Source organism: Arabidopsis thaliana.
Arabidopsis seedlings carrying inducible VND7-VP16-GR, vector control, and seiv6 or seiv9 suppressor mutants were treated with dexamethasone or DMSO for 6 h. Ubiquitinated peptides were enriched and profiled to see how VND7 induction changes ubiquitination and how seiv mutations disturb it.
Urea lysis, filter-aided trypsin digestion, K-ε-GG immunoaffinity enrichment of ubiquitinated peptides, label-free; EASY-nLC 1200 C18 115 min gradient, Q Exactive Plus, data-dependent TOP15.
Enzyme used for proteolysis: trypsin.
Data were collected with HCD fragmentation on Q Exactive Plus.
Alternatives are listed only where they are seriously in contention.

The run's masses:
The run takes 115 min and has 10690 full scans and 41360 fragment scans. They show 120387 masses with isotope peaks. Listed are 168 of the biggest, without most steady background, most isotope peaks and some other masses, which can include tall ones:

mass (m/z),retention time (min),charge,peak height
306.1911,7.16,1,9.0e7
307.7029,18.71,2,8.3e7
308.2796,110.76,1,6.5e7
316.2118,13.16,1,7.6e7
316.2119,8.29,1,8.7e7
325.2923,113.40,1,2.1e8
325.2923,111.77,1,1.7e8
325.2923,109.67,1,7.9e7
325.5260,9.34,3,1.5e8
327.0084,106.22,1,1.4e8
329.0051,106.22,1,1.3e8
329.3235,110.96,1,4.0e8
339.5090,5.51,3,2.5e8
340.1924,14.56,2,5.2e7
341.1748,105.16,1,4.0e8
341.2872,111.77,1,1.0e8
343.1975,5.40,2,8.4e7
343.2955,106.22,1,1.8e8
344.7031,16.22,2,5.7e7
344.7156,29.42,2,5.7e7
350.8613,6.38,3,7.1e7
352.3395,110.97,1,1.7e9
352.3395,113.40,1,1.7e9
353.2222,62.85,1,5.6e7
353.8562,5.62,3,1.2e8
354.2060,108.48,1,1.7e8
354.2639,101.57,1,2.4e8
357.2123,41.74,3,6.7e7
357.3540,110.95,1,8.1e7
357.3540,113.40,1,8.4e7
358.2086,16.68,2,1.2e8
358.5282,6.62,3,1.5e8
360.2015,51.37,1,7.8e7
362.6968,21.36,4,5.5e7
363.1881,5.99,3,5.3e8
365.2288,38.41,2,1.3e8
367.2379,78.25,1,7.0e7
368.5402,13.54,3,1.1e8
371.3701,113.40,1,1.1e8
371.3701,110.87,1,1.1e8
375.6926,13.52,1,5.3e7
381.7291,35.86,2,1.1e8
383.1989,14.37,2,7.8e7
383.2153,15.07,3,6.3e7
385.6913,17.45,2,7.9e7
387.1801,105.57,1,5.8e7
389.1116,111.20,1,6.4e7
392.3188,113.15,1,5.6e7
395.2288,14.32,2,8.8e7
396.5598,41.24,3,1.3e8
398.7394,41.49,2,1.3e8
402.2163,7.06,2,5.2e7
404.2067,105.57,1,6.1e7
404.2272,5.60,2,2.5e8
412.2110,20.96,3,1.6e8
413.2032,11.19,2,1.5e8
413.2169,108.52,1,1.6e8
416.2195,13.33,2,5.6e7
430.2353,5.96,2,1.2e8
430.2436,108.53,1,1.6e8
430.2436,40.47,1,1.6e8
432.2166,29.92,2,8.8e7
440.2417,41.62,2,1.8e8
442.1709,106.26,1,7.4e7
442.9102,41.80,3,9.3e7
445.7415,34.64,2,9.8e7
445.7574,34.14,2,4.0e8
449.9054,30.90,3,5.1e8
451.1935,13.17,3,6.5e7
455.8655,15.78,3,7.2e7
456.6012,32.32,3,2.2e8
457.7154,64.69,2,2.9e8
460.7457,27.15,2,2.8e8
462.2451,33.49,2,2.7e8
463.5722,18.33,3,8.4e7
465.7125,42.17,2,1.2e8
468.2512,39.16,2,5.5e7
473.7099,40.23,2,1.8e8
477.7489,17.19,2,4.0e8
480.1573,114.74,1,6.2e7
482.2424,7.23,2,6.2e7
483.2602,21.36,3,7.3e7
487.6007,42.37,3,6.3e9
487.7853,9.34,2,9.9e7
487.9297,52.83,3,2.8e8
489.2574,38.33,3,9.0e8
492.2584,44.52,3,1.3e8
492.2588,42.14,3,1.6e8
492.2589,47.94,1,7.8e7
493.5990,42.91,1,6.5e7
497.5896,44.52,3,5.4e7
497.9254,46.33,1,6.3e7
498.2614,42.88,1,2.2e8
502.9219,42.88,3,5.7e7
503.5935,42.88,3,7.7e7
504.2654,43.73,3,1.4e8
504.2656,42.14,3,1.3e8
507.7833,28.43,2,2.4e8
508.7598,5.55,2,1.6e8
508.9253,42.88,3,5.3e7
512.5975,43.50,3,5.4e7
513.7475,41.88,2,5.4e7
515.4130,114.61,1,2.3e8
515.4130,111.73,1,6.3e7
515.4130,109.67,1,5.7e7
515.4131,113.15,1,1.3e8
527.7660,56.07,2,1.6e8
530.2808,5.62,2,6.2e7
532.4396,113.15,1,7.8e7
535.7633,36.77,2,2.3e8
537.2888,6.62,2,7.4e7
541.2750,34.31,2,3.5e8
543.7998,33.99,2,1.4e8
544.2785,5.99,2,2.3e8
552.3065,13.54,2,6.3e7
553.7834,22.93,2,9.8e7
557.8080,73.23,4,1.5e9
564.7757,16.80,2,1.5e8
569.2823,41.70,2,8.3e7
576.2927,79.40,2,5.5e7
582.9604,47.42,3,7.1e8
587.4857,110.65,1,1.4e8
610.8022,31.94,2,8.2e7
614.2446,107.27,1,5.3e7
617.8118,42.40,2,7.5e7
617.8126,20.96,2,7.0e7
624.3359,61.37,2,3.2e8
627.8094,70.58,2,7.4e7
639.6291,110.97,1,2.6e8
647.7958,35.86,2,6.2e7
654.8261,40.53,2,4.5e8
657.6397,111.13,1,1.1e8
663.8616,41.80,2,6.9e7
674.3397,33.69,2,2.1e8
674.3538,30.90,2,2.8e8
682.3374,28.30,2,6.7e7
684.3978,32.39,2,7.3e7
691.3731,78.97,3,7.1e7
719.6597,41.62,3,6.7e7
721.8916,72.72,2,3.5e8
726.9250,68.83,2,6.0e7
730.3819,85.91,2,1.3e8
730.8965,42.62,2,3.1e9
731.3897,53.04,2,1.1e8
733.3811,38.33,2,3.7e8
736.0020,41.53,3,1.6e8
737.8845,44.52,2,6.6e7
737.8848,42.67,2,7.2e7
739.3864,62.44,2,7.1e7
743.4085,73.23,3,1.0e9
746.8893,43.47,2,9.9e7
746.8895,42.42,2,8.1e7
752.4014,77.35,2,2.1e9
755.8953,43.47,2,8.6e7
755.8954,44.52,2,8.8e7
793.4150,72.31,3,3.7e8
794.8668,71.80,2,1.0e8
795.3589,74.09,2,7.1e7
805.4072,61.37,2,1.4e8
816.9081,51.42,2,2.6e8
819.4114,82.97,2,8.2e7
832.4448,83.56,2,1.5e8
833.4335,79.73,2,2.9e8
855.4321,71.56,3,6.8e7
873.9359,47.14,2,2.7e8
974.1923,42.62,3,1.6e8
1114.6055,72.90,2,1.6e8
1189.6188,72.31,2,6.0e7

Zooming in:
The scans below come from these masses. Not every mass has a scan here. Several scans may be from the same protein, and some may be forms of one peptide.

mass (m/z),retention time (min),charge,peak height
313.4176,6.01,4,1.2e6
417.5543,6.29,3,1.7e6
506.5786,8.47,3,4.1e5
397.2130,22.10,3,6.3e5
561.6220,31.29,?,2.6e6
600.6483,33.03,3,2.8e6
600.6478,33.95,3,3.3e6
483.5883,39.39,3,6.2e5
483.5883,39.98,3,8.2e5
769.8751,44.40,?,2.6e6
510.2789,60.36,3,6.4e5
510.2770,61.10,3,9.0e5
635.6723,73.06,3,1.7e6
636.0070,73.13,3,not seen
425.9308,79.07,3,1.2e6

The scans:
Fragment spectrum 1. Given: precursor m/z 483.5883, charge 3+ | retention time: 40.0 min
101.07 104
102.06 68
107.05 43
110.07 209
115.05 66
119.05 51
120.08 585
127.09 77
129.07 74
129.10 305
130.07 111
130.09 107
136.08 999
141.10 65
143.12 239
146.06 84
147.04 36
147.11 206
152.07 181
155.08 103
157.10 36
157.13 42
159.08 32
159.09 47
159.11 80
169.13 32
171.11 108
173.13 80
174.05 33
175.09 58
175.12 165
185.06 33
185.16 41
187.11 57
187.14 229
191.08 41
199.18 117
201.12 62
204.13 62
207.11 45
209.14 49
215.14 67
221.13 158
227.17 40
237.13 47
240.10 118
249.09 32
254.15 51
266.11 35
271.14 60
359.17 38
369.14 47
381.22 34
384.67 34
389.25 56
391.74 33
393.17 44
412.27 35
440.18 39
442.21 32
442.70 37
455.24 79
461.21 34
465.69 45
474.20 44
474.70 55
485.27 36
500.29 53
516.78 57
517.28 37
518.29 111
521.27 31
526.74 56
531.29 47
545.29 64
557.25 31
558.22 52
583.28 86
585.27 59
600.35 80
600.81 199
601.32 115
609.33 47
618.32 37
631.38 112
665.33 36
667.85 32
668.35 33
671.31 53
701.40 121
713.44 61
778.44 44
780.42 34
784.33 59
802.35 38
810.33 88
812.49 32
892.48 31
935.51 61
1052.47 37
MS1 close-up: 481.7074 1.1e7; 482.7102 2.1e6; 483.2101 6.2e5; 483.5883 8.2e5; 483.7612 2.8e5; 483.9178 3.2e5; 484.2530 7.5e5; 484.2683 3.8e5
Putative peptide: AVIIK(gg)SFDDGNR (prob. 98%)
Identified fragments: 120.08 (imm F) | 143.12 (a(2)) | 175.12 (y(1)) | 171.11 (b(2)) | 810.33 (y(7)) | 526.74 (y(8)++) | 558.22 (y(5)-H2O) | 1052.47 (y(8)) | 461.21 (y(4))

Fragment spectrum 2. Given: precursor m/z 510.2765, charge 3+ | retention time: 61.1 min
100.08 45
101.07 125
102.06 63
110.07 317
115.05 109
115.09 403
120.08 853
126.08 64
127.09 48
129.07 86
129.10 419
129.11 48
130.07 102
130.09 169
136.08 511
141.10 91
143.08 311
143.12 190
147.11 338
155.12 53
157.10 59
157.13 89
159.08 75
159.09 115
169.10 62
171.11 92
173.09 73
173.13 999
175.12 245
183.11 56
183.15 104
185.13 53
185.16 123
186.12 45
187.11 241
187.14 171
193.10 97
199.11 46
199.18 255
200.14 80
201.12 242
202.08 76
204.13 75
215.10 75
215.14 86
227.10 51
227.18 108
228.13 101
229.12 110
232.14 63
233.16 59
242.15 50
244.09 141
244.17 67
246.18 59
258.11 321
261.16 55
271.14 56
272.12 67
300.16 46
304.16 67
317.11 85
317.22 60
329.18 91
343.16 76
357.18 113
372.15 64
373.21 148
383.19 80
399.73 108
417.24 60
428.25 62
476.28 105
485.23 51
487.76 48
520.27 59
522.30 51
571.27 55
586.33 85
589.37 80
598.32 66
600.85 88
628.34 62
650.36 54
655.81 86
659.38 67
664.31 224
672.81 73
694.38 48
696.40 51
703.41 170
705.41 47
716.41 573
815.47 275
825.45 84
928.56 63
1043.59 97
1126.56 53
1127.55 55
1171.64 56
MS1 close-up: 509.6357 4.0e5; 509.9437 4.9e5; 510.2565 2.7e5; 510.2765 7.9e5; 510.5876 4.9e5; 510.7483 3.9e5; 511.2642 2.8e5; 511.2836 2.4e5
Putative peptide: AADVGADLVGK(gg)IER as its M+1 isotope (prob. 99%)
Identified fragments: 716.41 (y(5)) | 115.09 (a(2)) | 258.11 (b(3)) | 143.08 (b(2)) | 815.47 (y(6)) | 175.12 (y(1)) | 244.09 (internal GAD) | 357.18 (b(4)) | 399.73 (y(6)-NH3++) | 228.13 (internal VGA) | 1043.59 (y(8)) | 329.18 (a(4)) | 586.33 (y(10)++) | 343.16 (internal ADVG) | 304.16 (y(2)) | 659.38 (y(4)) | 272.12 (internal DVG) | 928.56 (y(7)) | 102.06 (imm E) | 417.24 (y(3)) | 1171.64 (y(10)) | 485.23 (b(6)) | 522.30 (y(8)++)

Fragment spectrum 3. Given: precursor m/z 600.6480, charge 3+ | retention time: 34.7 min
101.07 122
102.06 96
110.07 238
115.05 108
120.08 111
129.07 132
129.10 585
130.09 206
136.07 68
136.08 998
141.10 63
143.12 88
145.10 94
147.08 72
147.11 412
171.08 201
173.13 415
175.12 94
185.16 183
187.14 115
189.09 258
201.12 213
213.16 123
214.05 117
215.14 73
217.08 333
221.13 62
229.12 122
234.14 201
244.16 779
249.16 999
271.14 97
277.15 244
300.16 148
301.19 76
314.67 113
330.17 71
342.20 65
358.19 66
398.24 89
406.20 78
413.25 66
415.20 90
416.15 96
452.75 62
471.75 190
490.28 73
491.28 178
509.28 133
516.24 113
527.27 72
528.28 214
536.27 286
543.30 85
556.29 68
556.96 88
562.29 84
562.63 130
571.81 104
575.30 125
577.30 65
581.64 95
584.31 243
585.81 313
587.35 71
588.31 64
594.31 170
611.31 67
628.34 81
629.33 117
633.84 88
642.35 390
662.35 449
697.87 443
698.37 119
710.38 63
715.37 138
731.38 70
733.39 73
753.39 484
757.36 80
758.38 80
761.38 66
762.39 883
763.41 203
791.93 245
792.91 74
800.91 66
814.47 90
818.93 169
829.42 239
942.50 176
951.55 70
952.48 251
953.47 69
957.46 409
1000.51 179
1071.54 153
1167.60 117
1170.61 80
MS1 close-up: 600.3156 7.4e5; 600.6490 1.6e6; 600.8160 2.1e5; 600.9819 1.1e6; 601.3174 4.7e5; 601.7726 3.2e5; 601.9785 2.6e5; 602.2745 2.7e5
Putative peptide: YIEAGVSEHAK(gg)SLGPK (prob. 99%)
Identified fragments: 249.16 (a(2)) | 136.08 (imm Y) | 762.39 (y(14)++) | 244.16 (y(2)) | 129.10 (y(1)-H2O) | 753.39 (y(14)-H2O++) | 662.35 (y(12)++) | 697.87 (y(13)++) | 147.11 (y(1)) | 277.15 (b(2)) | 584.31 (y(10)++) | 110.07 (imm H) | 130.09 (y(1)-NH3) | 818.93 (y(15)++) | 575.30 (y(10)-H2O++) | 1167.60 (y(10)) | 102.06 (imm E) | 814.47 (y(7)) | 633.84 (y(11)++) | 406.20 (b(3)) | 301.19 (y(3)) | 951.55 (y(8))

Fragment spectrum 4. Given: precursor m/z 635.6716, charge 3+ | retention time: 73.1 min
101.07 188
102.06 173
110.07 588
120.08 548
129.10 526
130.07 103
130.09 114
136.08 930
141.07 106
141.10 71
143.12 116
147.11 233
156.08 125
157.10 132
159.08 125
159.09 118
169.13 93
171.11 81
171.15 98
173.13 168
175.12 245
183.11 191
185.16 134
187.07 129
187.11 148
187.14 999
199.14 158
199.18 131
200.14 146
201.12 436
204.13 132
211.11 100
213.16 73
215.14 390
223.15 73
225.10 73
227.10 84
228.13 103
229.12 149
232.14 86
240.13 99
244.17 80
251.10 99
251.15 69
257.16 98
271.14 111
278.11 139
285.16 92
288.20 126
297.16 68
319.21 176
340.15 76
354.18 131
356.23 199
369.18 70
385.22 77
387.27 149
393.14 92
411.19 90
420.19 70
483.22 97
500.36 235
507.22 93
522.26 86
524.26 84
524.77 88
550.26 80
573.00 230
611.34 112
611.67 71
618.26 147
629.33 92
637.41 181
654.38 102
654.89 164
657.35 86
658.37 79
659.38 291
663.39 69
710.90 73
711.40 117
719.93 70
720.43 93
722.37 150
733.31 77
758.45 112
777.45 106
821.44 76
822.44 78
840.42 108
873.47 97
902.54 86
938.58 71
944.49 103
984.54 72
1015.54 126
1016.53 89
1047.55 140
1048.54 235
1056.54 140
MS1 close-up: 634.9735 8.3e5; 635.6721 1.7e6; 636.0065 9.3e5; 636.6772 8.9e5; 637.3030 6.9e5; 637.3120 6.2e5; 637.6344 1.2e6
Putative peptide: VGGGIYTK(gg)AADVGADLVGK (prob. 99%)
Identified fragments: 136.08 (imm Y) | 129.10 (a(2)) | 659.38 (y(7)) | 147.11 (y(1)) | 187.11 (y(2)-NH3) | 157.10 (b(2)) | 204.13 (y(2)) | 1015.54 (y(11)) | 130.09 (y(1)-NH3) | 271.14 (b(4)) | 228.13 (internal GGI) | 873.47 (y(9)) | 285.16 (internal GGGI) | 385.22 (internal K(gg)AA)

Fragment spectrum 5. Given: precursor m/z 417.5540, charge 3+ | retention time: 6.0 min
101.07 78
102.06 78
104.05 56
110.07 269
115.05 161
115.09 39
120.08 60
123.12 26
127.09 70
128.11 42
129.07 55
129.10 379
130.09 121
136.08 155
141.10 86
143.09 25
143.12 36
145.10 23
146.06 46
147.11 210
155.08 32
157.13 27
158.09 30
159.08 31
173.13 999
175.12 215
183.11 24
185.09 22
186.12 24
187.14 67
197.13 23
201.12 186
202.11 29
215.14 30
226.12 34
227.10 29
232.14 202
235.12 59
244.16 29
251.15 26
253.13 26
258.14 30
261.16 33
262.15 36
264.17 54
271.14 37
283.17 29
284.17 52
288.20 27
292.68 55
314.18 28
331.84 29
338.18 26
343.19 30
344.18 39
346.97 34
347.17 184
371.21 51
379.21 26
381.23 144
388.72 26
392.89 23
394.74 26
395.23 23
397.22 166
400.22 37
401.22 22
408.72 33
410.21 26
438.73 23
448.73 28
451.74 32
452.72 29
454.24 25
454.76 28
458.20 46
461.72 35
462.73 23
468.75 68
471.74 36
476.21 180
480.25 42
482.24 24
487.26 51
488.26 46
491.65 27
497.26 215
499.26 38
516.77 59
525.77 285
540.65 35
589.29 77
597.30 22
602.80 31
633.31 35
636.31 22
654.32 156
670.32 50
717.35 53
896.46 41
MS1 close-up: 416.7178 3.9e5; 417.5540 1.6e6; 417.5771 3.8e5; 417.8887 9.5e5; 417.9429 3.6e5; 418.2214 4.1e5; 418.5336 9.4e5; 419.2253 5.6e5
Putative peptide: SLGPK(gg)GSEPHK (prob. 99%)
Identified fragments: 173.13 (a(2)) | 129.10 (y(1)-H2O) | 525.77 (y(9)++) | 110.07 (imm H) | 497.26 (y(8)++) | 147.11 (y(1)) | 201.12 (b(2)) | 397.22 (internal GPK(gg)) | 654.32 (y(6)) | 381.23 (y(3)) | 130.09 (y(1)-NH3) | 102.06 (imm E) | 127.09 (internal GP-CO) | 235.12 (internal PH) | 516.77 (y(9)-H2O++) | 284.17 (y(2)) | 488.26 (y(8)-H2O++) | 896.46 (y(7)) | 155.08 (internal GP) | 258.14 (b(3)) | 227.10 (internal EP) | 331.84 (y(8)+++) | 448.73 (y(7)++) | 454.24 (internal GPK(gg)G) | 183.11 (b(2)-H2O) | 597.30 (y(5)) | 636.31 (y(6)-H2O)

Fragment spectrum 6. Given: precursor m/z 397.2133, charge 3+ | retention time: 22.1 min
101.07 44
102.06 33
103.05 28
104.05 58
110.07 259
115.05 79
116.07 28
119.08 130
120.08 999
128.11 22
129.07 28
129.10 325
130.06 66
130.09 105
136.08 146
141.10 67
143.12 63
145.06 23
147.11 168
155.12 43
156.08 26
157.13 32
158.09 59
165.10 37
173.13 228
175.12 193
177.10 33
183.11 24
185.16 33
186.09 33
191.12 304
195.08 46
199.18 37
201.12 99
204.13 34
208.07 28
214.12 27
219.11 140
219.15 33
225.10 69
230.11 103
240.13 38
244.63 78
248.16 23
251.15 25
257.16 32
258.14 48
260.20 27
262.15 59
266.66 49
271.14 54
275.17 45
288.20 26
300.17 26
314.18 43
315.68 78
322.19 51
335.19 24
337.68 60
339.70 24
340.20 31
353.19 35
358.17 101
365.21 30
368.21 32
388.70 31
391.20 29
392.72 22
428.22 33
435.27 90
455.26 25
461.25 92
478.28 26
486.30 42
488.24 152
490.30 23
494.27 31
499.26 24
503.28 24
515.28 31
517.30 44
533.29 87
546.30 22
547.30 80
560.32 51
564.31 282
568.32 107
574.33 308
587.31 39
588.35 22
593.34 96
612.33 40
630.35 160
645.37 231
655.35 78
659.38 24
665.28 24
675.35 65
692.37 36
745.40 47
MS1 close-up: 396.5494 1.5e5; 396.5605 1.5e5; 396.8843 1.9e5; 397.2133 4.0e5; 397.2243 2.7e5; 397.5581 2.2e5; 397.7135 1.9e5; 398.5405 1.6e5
Putative peptide: no peptide assigned

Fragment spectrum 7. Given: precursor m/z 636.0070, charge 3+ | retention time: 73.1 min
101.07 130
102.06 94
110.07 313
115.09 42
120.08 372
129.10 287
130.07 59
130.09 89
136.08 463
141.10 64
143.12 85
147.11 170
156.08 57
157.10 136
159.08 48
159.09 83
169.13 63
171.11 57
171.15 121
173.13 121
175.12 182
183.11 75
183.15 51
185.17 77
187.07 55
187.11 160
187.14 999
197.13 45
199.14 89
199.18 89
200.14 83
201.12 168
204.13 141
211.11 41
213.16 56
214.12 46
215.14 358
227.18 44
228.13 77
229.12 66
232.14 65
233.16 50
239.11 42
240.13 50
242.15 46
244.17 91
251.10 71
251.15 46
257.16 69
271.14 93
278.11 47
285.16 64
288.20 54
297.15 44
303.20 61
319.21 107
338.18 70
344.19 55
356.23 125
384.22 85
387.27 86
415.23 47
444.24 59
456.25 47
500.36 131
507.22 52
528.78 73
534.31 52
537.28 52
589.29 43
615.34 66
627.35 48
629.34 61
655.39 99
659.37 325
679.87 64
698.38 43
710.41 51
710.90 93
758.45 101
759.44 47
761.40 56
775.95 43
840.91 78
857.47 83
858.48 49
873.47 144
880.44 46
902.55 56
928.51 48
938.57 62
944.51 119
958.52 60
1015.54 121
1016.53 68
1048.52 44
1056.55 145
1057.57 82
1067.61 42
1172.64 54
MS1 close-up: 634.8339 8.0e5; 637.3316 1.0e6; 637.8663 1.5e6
Putative peptide: VGGGIYTK(gg)AADVGADLVGK as its M+1 isotope (prob. 99%)
Identified fragments: 136.08 (imm Y) | 659.37 (y(7)) | 129.10 (a(2)) | 147.11 (y(1)) | 187.11 (y(2)-NH3) | 873.47 (y(9)) | 204.13 (y(2)) | 157.10 (b(2)) | 356.23 (a(5)) | 1015.54 (y(11)) | 944.51 (y(10)) | 271.14 (b(4)) | 130.09 (y(1)-NH3) | 384.22 (b(5)) | 228.13 (internal GGI) | 679.87 (y(13)++) | 285.16 (internal GGGI) | 629.34 (y(12)++) | 303.20 (y(3)) | 761.40 (y(14)++) | 415.23 (internal TK(gg)A) | 214.12 (b(3))

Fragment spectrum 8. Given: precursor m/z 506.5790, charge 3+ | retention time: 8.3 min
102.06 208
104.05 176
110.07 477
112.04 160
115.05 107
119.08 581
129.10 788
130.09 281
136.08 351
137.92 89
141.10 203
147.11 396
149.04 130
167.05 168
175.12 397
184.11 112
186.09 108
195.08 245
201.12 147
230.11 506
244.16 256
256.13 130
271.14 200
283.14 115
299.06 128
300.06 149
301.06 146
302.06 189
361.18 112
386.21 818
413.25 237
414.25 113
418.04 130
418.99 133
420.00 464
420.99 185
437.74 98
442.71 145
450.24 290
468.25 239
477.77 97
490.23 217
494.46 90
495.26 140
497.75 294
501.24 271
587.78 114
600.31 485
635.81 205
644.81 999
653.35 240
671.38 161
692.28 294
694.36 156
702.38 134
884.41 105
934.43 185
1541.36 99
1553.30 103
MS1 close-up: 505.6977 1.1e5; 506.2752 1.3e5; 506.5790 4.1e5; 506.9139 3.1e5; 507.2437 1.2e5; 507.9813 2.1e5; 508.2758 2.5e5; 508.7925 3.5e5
Putative peptide: TQPGTVK(gg)SDEGER (prob. 85%)
Identified fragments: 644.81 (y(11)++) | 230.11 (b(2)) | 175.12 (y(1)) | 692.28 (y(6)) | 490.23 (y(4)) | 102.06 (imm E) | 635.81 (y(11)-H2O++) | 934.43 (y(7)) | 256.13 (internal PGT) | 283.14 (internal QPG) | 361.18 (y(3))

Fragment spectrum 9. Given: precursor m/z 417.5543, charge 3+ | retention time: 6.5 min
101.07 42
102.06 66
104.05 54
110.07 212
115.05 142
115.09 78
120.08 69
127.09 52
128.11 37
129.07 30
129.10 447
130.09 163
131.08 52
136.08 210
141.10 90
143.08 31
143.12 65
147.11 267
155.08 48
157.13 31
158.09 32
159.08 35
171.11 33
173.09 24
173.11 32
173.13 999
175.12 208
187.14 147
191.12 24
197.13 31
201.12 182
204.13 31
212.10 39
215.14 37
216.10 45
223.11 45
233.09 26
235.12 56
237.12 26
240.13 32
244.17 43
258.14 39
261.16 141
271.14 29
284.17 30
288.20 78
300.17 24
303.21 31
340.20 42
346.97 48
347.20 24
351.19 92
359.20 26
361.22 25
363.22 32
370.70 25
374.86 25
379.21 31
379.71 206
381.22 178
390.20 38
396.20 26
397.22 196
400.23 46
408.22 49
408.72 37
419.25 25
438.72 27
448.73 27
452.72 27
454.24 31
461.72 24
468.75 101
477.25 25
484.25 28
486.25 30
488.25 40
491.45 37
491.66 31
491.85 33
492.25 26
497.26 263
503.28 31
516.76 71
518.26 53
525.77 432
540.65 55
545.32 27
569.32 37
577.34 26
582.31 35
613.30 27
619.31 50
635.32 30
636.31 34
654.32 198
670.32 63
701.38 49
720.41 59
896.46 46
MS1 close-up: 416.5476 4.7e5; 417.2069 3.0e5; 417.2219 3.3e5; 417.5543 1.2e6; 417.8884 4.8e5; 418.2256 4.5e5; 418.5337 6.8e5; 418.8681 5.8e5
The same precursor as scan 5. The peaks in common include that scan's y(1), y(2), y(3), y(6), y(7), y(7)++, y(8)++ and y(9)++.
Putative peptide: SLGPK(gg)GSEPHK (prob. 99%)
Identified fragments: 173.13 (a(2)) | 129.10 (y(1)-H2O) | 525.77 (y(9)++) | 147.11 (y(1)) | 497.26 (y(8)++) | 110.07 (imm H) | 654.32 (y(6)) | 397.22 (internal GPK(gg)) | 201.12 (b(2)) | 381.22 (y(3)) | 130.09 (y(1)-NH3) | 516.76 (y(9)-H2O++) | 102.06 (imm E) | 143.12 (internal LG-CO) | 235.12 (internal PH) | 127.09 (internal GP-CO) | 155.08 (internal GP) | 896.46 (y(7)) | 340.20 (internal PK(gg)) | 488.25 (y(8)-H2O++) | 258.14 (b(3)) | 582.31 (y(10)++) | 636.31 (y(6)-H2O) | 171.11 (internal LG) | 240.13 (b(3)-H2O) | 363.22 (y(3)-H2O) | 454.24 (internal GPK(gg)G) | 284.17 (y(2)) | 484.25 (b(9)++) | 448.73 (y(7)++) | 613.30 (internal PK(gg)GSE) | 492.25 (y(4)-H2O) | 191.12 (y(3)++) | 300.17 (internal K(gg)G)

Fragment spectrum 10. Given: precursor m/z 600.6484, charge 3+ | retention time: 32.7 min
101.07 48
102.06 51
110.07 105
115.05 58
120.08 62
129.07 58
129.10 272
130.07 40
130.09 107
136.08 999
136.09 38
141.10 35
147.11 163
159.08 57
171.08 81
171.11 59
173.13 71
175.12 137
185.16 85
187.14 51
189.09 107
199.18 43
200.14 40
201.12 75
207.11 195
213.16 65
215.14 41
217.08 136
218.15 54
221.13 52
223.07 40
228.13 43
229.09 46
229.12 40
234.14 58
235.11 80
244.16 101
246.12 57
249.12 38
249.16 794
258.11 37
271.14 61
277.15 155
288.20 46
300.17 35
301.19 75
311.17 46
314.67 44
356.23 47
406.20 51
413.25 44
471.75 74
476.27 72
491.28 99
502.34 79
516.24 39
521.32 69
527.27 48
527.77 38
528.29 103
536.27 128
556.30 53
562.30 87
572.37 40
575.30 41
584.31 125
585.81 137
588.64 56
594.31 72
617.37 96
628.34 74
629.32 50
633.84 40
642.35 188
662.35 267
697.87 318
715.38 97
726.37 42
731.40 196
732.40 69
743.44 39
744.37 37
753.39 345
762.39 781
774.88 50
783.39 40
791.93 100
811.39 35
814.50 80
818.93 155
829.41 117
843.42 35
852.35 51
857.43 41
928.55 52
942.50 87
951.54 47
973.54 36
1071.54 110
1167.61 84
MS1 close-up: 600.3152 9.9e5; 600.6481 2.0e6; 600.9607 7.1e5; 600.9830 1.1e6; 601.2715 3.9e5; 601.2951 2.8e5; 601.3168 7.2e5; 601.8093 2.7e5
The same precursor as scan 3, but 2 min earlier. Recurring here: scan 3's y(8), y(10), y(10)++, y(11)++, y(12)++, y(13)++, y(14)++ and y(15)++.
Putative peptide: YIEAGVSEHAK(gg)SLGPK (prob. 99%)
Identified fragments: 136.08 (imm Y) | 249.16 (a(2)) | 762.39 (y(14)++) | 753.39 (y(14)-H2O++) | 697.87 (y(13)++) | 129.10 (y(1)-H2O) | 662.35 (y(12)++) | 147.11 (y(1)) | 818.93 (y(15)++) | 277.15 (b(2)) | 217.08 (internal SE) | 584.31 (y(10)++) | 130.09 (y(1)-NH3) | 189.09 (internal SE-CO) | 110.07 (imm H) | 244.16 (y(2)) | 1167.61 (y(10)) | 301.19 (y(3)) | 201.12 (internal SL) | 476.27 (y(8)++) | 173.13 (internal SL-CO) | 171.11 (internal LG) | 129.07 (internal AG) | 406.20 (b(3)) | 102.06 (imm E) | 101.07 (internal AG-CO) | 951.54 (y(8)) | 228.13 (internal AGV) | 575.30 (y(10)-H2O++) | 633.84 (y(11)++) | 743.44 (y(6)) | 516.24 (b(5)-H2O) | 258.11 (internal EAG)

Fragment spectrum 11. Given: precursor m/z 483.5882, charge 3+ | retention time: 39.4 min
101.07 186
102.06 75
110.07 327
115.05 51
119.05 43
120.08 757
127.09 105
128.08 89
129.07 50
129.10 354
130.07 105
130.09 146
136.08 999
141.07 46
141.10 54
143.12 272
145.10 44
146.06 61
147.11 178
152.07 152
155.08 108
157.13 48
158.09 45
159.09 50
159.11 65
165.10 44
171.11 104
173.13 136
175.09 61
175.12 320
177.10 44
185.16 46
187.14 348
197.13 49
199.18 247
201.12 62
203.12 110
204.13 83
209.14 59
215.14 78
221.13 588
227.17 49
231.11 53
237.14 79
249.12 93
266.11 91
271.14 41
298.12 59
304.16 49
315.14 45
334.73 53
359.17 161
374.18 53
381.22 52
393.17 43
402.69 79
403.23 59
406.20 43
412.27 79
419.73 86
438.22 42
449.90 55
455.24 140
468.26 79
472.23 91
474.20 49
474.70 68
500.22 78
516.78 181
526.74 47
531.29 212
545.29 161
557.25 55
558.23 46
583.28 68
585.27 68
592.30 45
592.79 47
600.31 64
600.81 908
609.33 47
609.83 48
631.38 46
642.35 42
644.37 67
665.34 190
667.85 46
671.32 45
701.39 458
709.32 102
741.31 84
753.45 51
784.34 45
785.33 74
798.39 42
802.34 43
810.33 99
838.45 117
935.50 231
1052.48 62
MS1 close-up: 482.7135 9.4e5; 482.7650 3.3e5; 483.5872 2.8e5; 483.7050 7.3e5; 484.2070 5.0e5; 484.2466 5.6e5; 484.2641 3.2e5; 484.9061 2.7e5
Same precursor as scan 1. Recurring here: that scan's b(2), y(1), y(7), y(8) and y(8)++.
Putative peptide: AVIIK(gg)SFDDGNR (prob. 98%)
Identified fragments: 120.08 (imm F) | 175.12 (y(1)) | 143.12 (a(2)) | 171.11 (b(2)) | 810.33 (y(7)) | 583.28 (y(9)++) | 1052.48 (y(8)) | 231.11 (y(4)++) | 526.74 (y(8)++) | 558.23 (y(5)-H2O) | 158.09 (y(1)-NH3)

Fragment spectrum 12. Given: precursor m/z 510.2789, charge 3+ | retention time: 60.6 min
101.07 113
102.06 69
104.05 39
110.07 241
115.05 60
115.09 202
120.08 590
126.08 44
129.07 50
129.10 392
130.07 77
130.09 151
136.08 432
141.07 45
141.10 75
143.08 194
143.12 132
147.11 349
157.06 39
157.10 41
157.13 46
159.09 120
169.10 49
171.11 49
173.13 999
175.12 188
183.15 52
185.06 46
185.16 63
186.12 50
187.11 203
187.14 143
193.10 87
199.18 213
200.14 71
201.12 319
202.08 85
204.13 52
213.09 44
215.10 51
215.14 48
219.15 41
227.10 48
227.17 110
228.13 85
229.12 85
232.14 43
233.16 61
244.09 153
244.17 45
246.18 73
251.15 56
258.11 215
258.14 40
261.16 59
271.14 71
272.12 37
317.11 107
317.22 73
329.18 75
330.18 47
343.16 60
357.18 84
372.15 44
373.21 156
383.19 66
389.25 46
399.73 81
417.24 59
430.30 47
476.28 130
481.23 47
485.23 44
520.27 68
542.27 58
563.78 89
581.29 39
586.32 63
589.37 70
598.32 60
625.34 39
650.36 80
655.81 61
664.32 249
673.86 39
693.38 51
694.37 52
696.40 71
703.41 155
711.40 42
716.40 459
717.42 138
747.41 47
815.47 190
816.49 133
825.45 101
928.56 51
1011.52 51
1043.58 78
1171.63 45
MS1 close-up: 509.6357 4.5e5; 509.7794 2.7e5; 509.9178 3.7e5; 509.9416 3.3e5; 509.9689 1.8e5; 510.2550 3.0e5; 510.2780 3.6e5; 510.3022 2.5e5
Putative peptide: AADVGADLVGK(gg)IER as its M+1 isotope (prob. 99%)
Identified fragments: 716.40 (y(5)) | 258.11 (b(3)) | 115.09 (a(2)) | 143.08 (b(2)) | 815.47 (y(6)) | 175.12 (y(1)) | 357.18 (b(4)) | 399.73 (y(6)-NH3++) | 1043.58 (y(8)) | 329.18 (a(4)) | 102.06 (imm E) | 586.32 (y(10)++) | 417.24 (y(3)) | 928.56 (y(7)) | 693.38 (y(12)++) | 1171.63 (y(10)) | 485.23 (b(6))

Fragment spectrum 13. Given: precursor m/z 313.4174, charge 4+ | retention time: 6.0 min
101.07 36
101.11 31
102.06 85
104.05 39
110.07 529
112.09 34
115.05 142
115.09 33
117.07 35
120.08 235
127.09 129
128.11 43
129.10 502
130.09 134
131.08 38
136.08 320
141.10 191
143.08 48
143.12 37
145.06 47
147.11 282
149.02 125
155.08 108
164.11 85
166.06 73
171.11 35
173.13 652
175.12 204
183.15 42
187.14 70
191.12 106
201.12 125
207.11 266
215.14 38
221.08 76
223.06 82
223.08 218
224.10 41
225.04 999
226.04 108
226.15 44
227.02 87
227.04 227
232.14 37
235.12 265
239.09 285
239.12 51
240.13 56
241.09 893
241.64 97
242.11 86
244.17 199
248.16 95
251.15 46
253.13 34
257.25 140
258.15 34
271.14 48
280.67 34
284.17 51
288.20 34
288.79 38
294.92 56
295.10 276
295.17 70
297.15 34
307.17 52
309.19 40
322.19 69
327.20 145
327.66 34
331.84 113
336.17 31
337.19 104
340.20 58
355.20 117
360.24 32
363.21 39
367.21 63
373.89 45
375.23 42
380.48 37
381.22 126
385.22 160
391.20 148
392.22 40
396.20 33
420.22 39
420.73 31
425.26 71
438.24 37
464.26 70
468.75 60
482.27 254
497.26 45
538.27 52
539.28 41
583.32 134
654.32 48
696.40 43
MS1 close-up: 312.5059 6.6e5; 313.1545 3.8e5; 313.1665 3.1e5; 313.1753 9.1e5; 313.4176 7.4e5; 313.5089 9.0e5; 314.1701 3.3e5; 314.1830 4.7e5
The same neutral mass as scan 5, at another charge and at about the same time. Recurring here: scan 5's b(2), b(3), y(1), y(2), y(3), y(6), y(8)++ and y(8)+++.
Putative peptide: SLGPK(gg)GSEPHK (prob. 99%)
Identified fragments: 173.13 (a(2)) | 110.07 (imm H) | 129.10 (y(1)-H2O) | 147.11 (y(1)) | 327.20 (a(4)) | 130.09 (y(1)-NH3) | 381.22 (y(3)) | 201.12 (b(2)) | 355.20 (b(4)) | 331.84 (y(8)+++) | 191.12 (y(3)++) | 337.19 (b(4)-H2O) | 102.06 (imm E) | 240.13 (b(3)-H2O) | 284.17 (y(2)) | 654.32 (y(6)) | 497.26 (y(8)++) | 363.21 (y(3)-H2O) | 258.15 (b(3)) | 327.66 (y(6)++) | 101.11 (imm K)

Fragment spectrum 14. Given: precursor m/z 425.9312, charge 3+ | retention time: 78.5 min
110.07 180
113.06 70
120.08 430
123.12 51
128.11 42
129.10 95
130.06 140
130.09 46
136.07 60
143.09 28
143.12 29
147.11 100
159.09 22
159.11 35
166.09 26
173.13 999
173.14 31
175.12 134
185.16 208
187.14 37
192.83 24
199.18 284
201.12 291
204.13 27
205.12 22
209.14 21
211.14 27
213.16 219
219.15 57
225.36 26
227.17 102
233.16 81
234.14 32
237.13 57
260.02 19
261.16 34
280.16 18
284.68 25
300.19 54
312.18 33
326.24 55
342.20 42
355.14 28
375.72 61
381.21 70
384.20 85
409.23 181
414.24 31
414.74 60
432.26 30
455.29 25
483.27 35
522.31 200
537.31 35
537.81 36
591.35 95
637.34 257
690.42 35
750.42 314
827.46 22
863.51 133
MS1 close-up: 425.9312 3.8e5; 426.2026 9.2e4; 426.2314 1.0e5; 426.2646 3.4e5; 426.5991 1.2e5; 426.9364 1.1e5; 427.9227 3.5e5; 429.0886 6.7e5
Putative peptide: SLVLILDLPHR (prob. 99%)
Identified fragments: 173.13 (a(2)) | 750.42 (y(6)) | 201.12 (b(2)) | 199.18 (internal LI-CO) | 637.34 (y(5)) | 213.16 (internal LV) | 185.16 (internal LV-CO) | 522.31 (y(4)) | 409.23 (y(3)) | 110.07 (imm H) | 175.12 (y(1)) | 863.51 (y(7)) | 227.17 (internal LI) | 375.72 (y(6)++) | 326.24 (internal LVL) | 300.19 (b(3)) | 342.20 (internal ILD) | 312.18 (y(2)) | 432.26 (y(7)++) | 211.14 (internal LP) | 455.29 (internal LILD) | 205.12 (y(3)++)

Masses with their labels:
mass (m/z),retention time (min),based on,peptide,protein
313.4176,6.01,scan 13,SLGPK(gg)GSEPHK,AVP1
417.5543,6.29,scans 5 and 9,SLGPK(gg)GSEPHK,AVP1
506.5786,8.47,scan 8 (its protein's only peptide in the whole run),TQPGTVK(gg)SDEGER,Gb|AAD26879.1 (Q9FG63) (rests on one peptide)
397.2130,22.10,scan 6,unknown,-
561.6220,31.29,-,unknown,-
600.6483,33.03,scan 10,YIEAGVSEHAK(gg)SLGPK,AVP1
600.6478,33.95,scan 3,YIEAGVSEHAK(gg)SLGPK,AVP1
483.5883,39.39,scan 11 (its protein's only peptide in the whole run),AVIIK(gg)SFDDGNR,RPL27C (rests on one peptide)
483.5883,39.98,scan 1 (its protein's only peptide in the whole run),AVIIK(gg)SFDDGNR,RPL27C (rests on one peptide)
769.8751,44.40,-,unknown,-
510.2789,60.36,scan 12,AADVGADLVGK(gg)IER as its M+1 isotope,AVP1
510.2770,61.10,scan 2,AADVGADLVGK(gg)IER as its M+1 isotope,AVP1
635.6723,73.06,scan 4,VGGGIYTK(gg)AADVGADLVGK,AVP1
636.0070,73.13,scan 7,VGGGIYTK(gg)AADVGADLVGK as its M+1 isotope,AVP1
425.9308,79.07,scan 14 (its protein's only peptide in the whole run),SLVLILDLPHR,RCCR (rests on one peptide)

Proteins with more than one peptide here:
- Scans 2, 3, 4, 5, 7, 9, 10, 12 and 13: 4 peptides of Pyrophosphate-energized vacuolar membrane proton pump 1 (AVP1, P31414). These scans cover residues 247-268 and 700-721 of its 770 residues.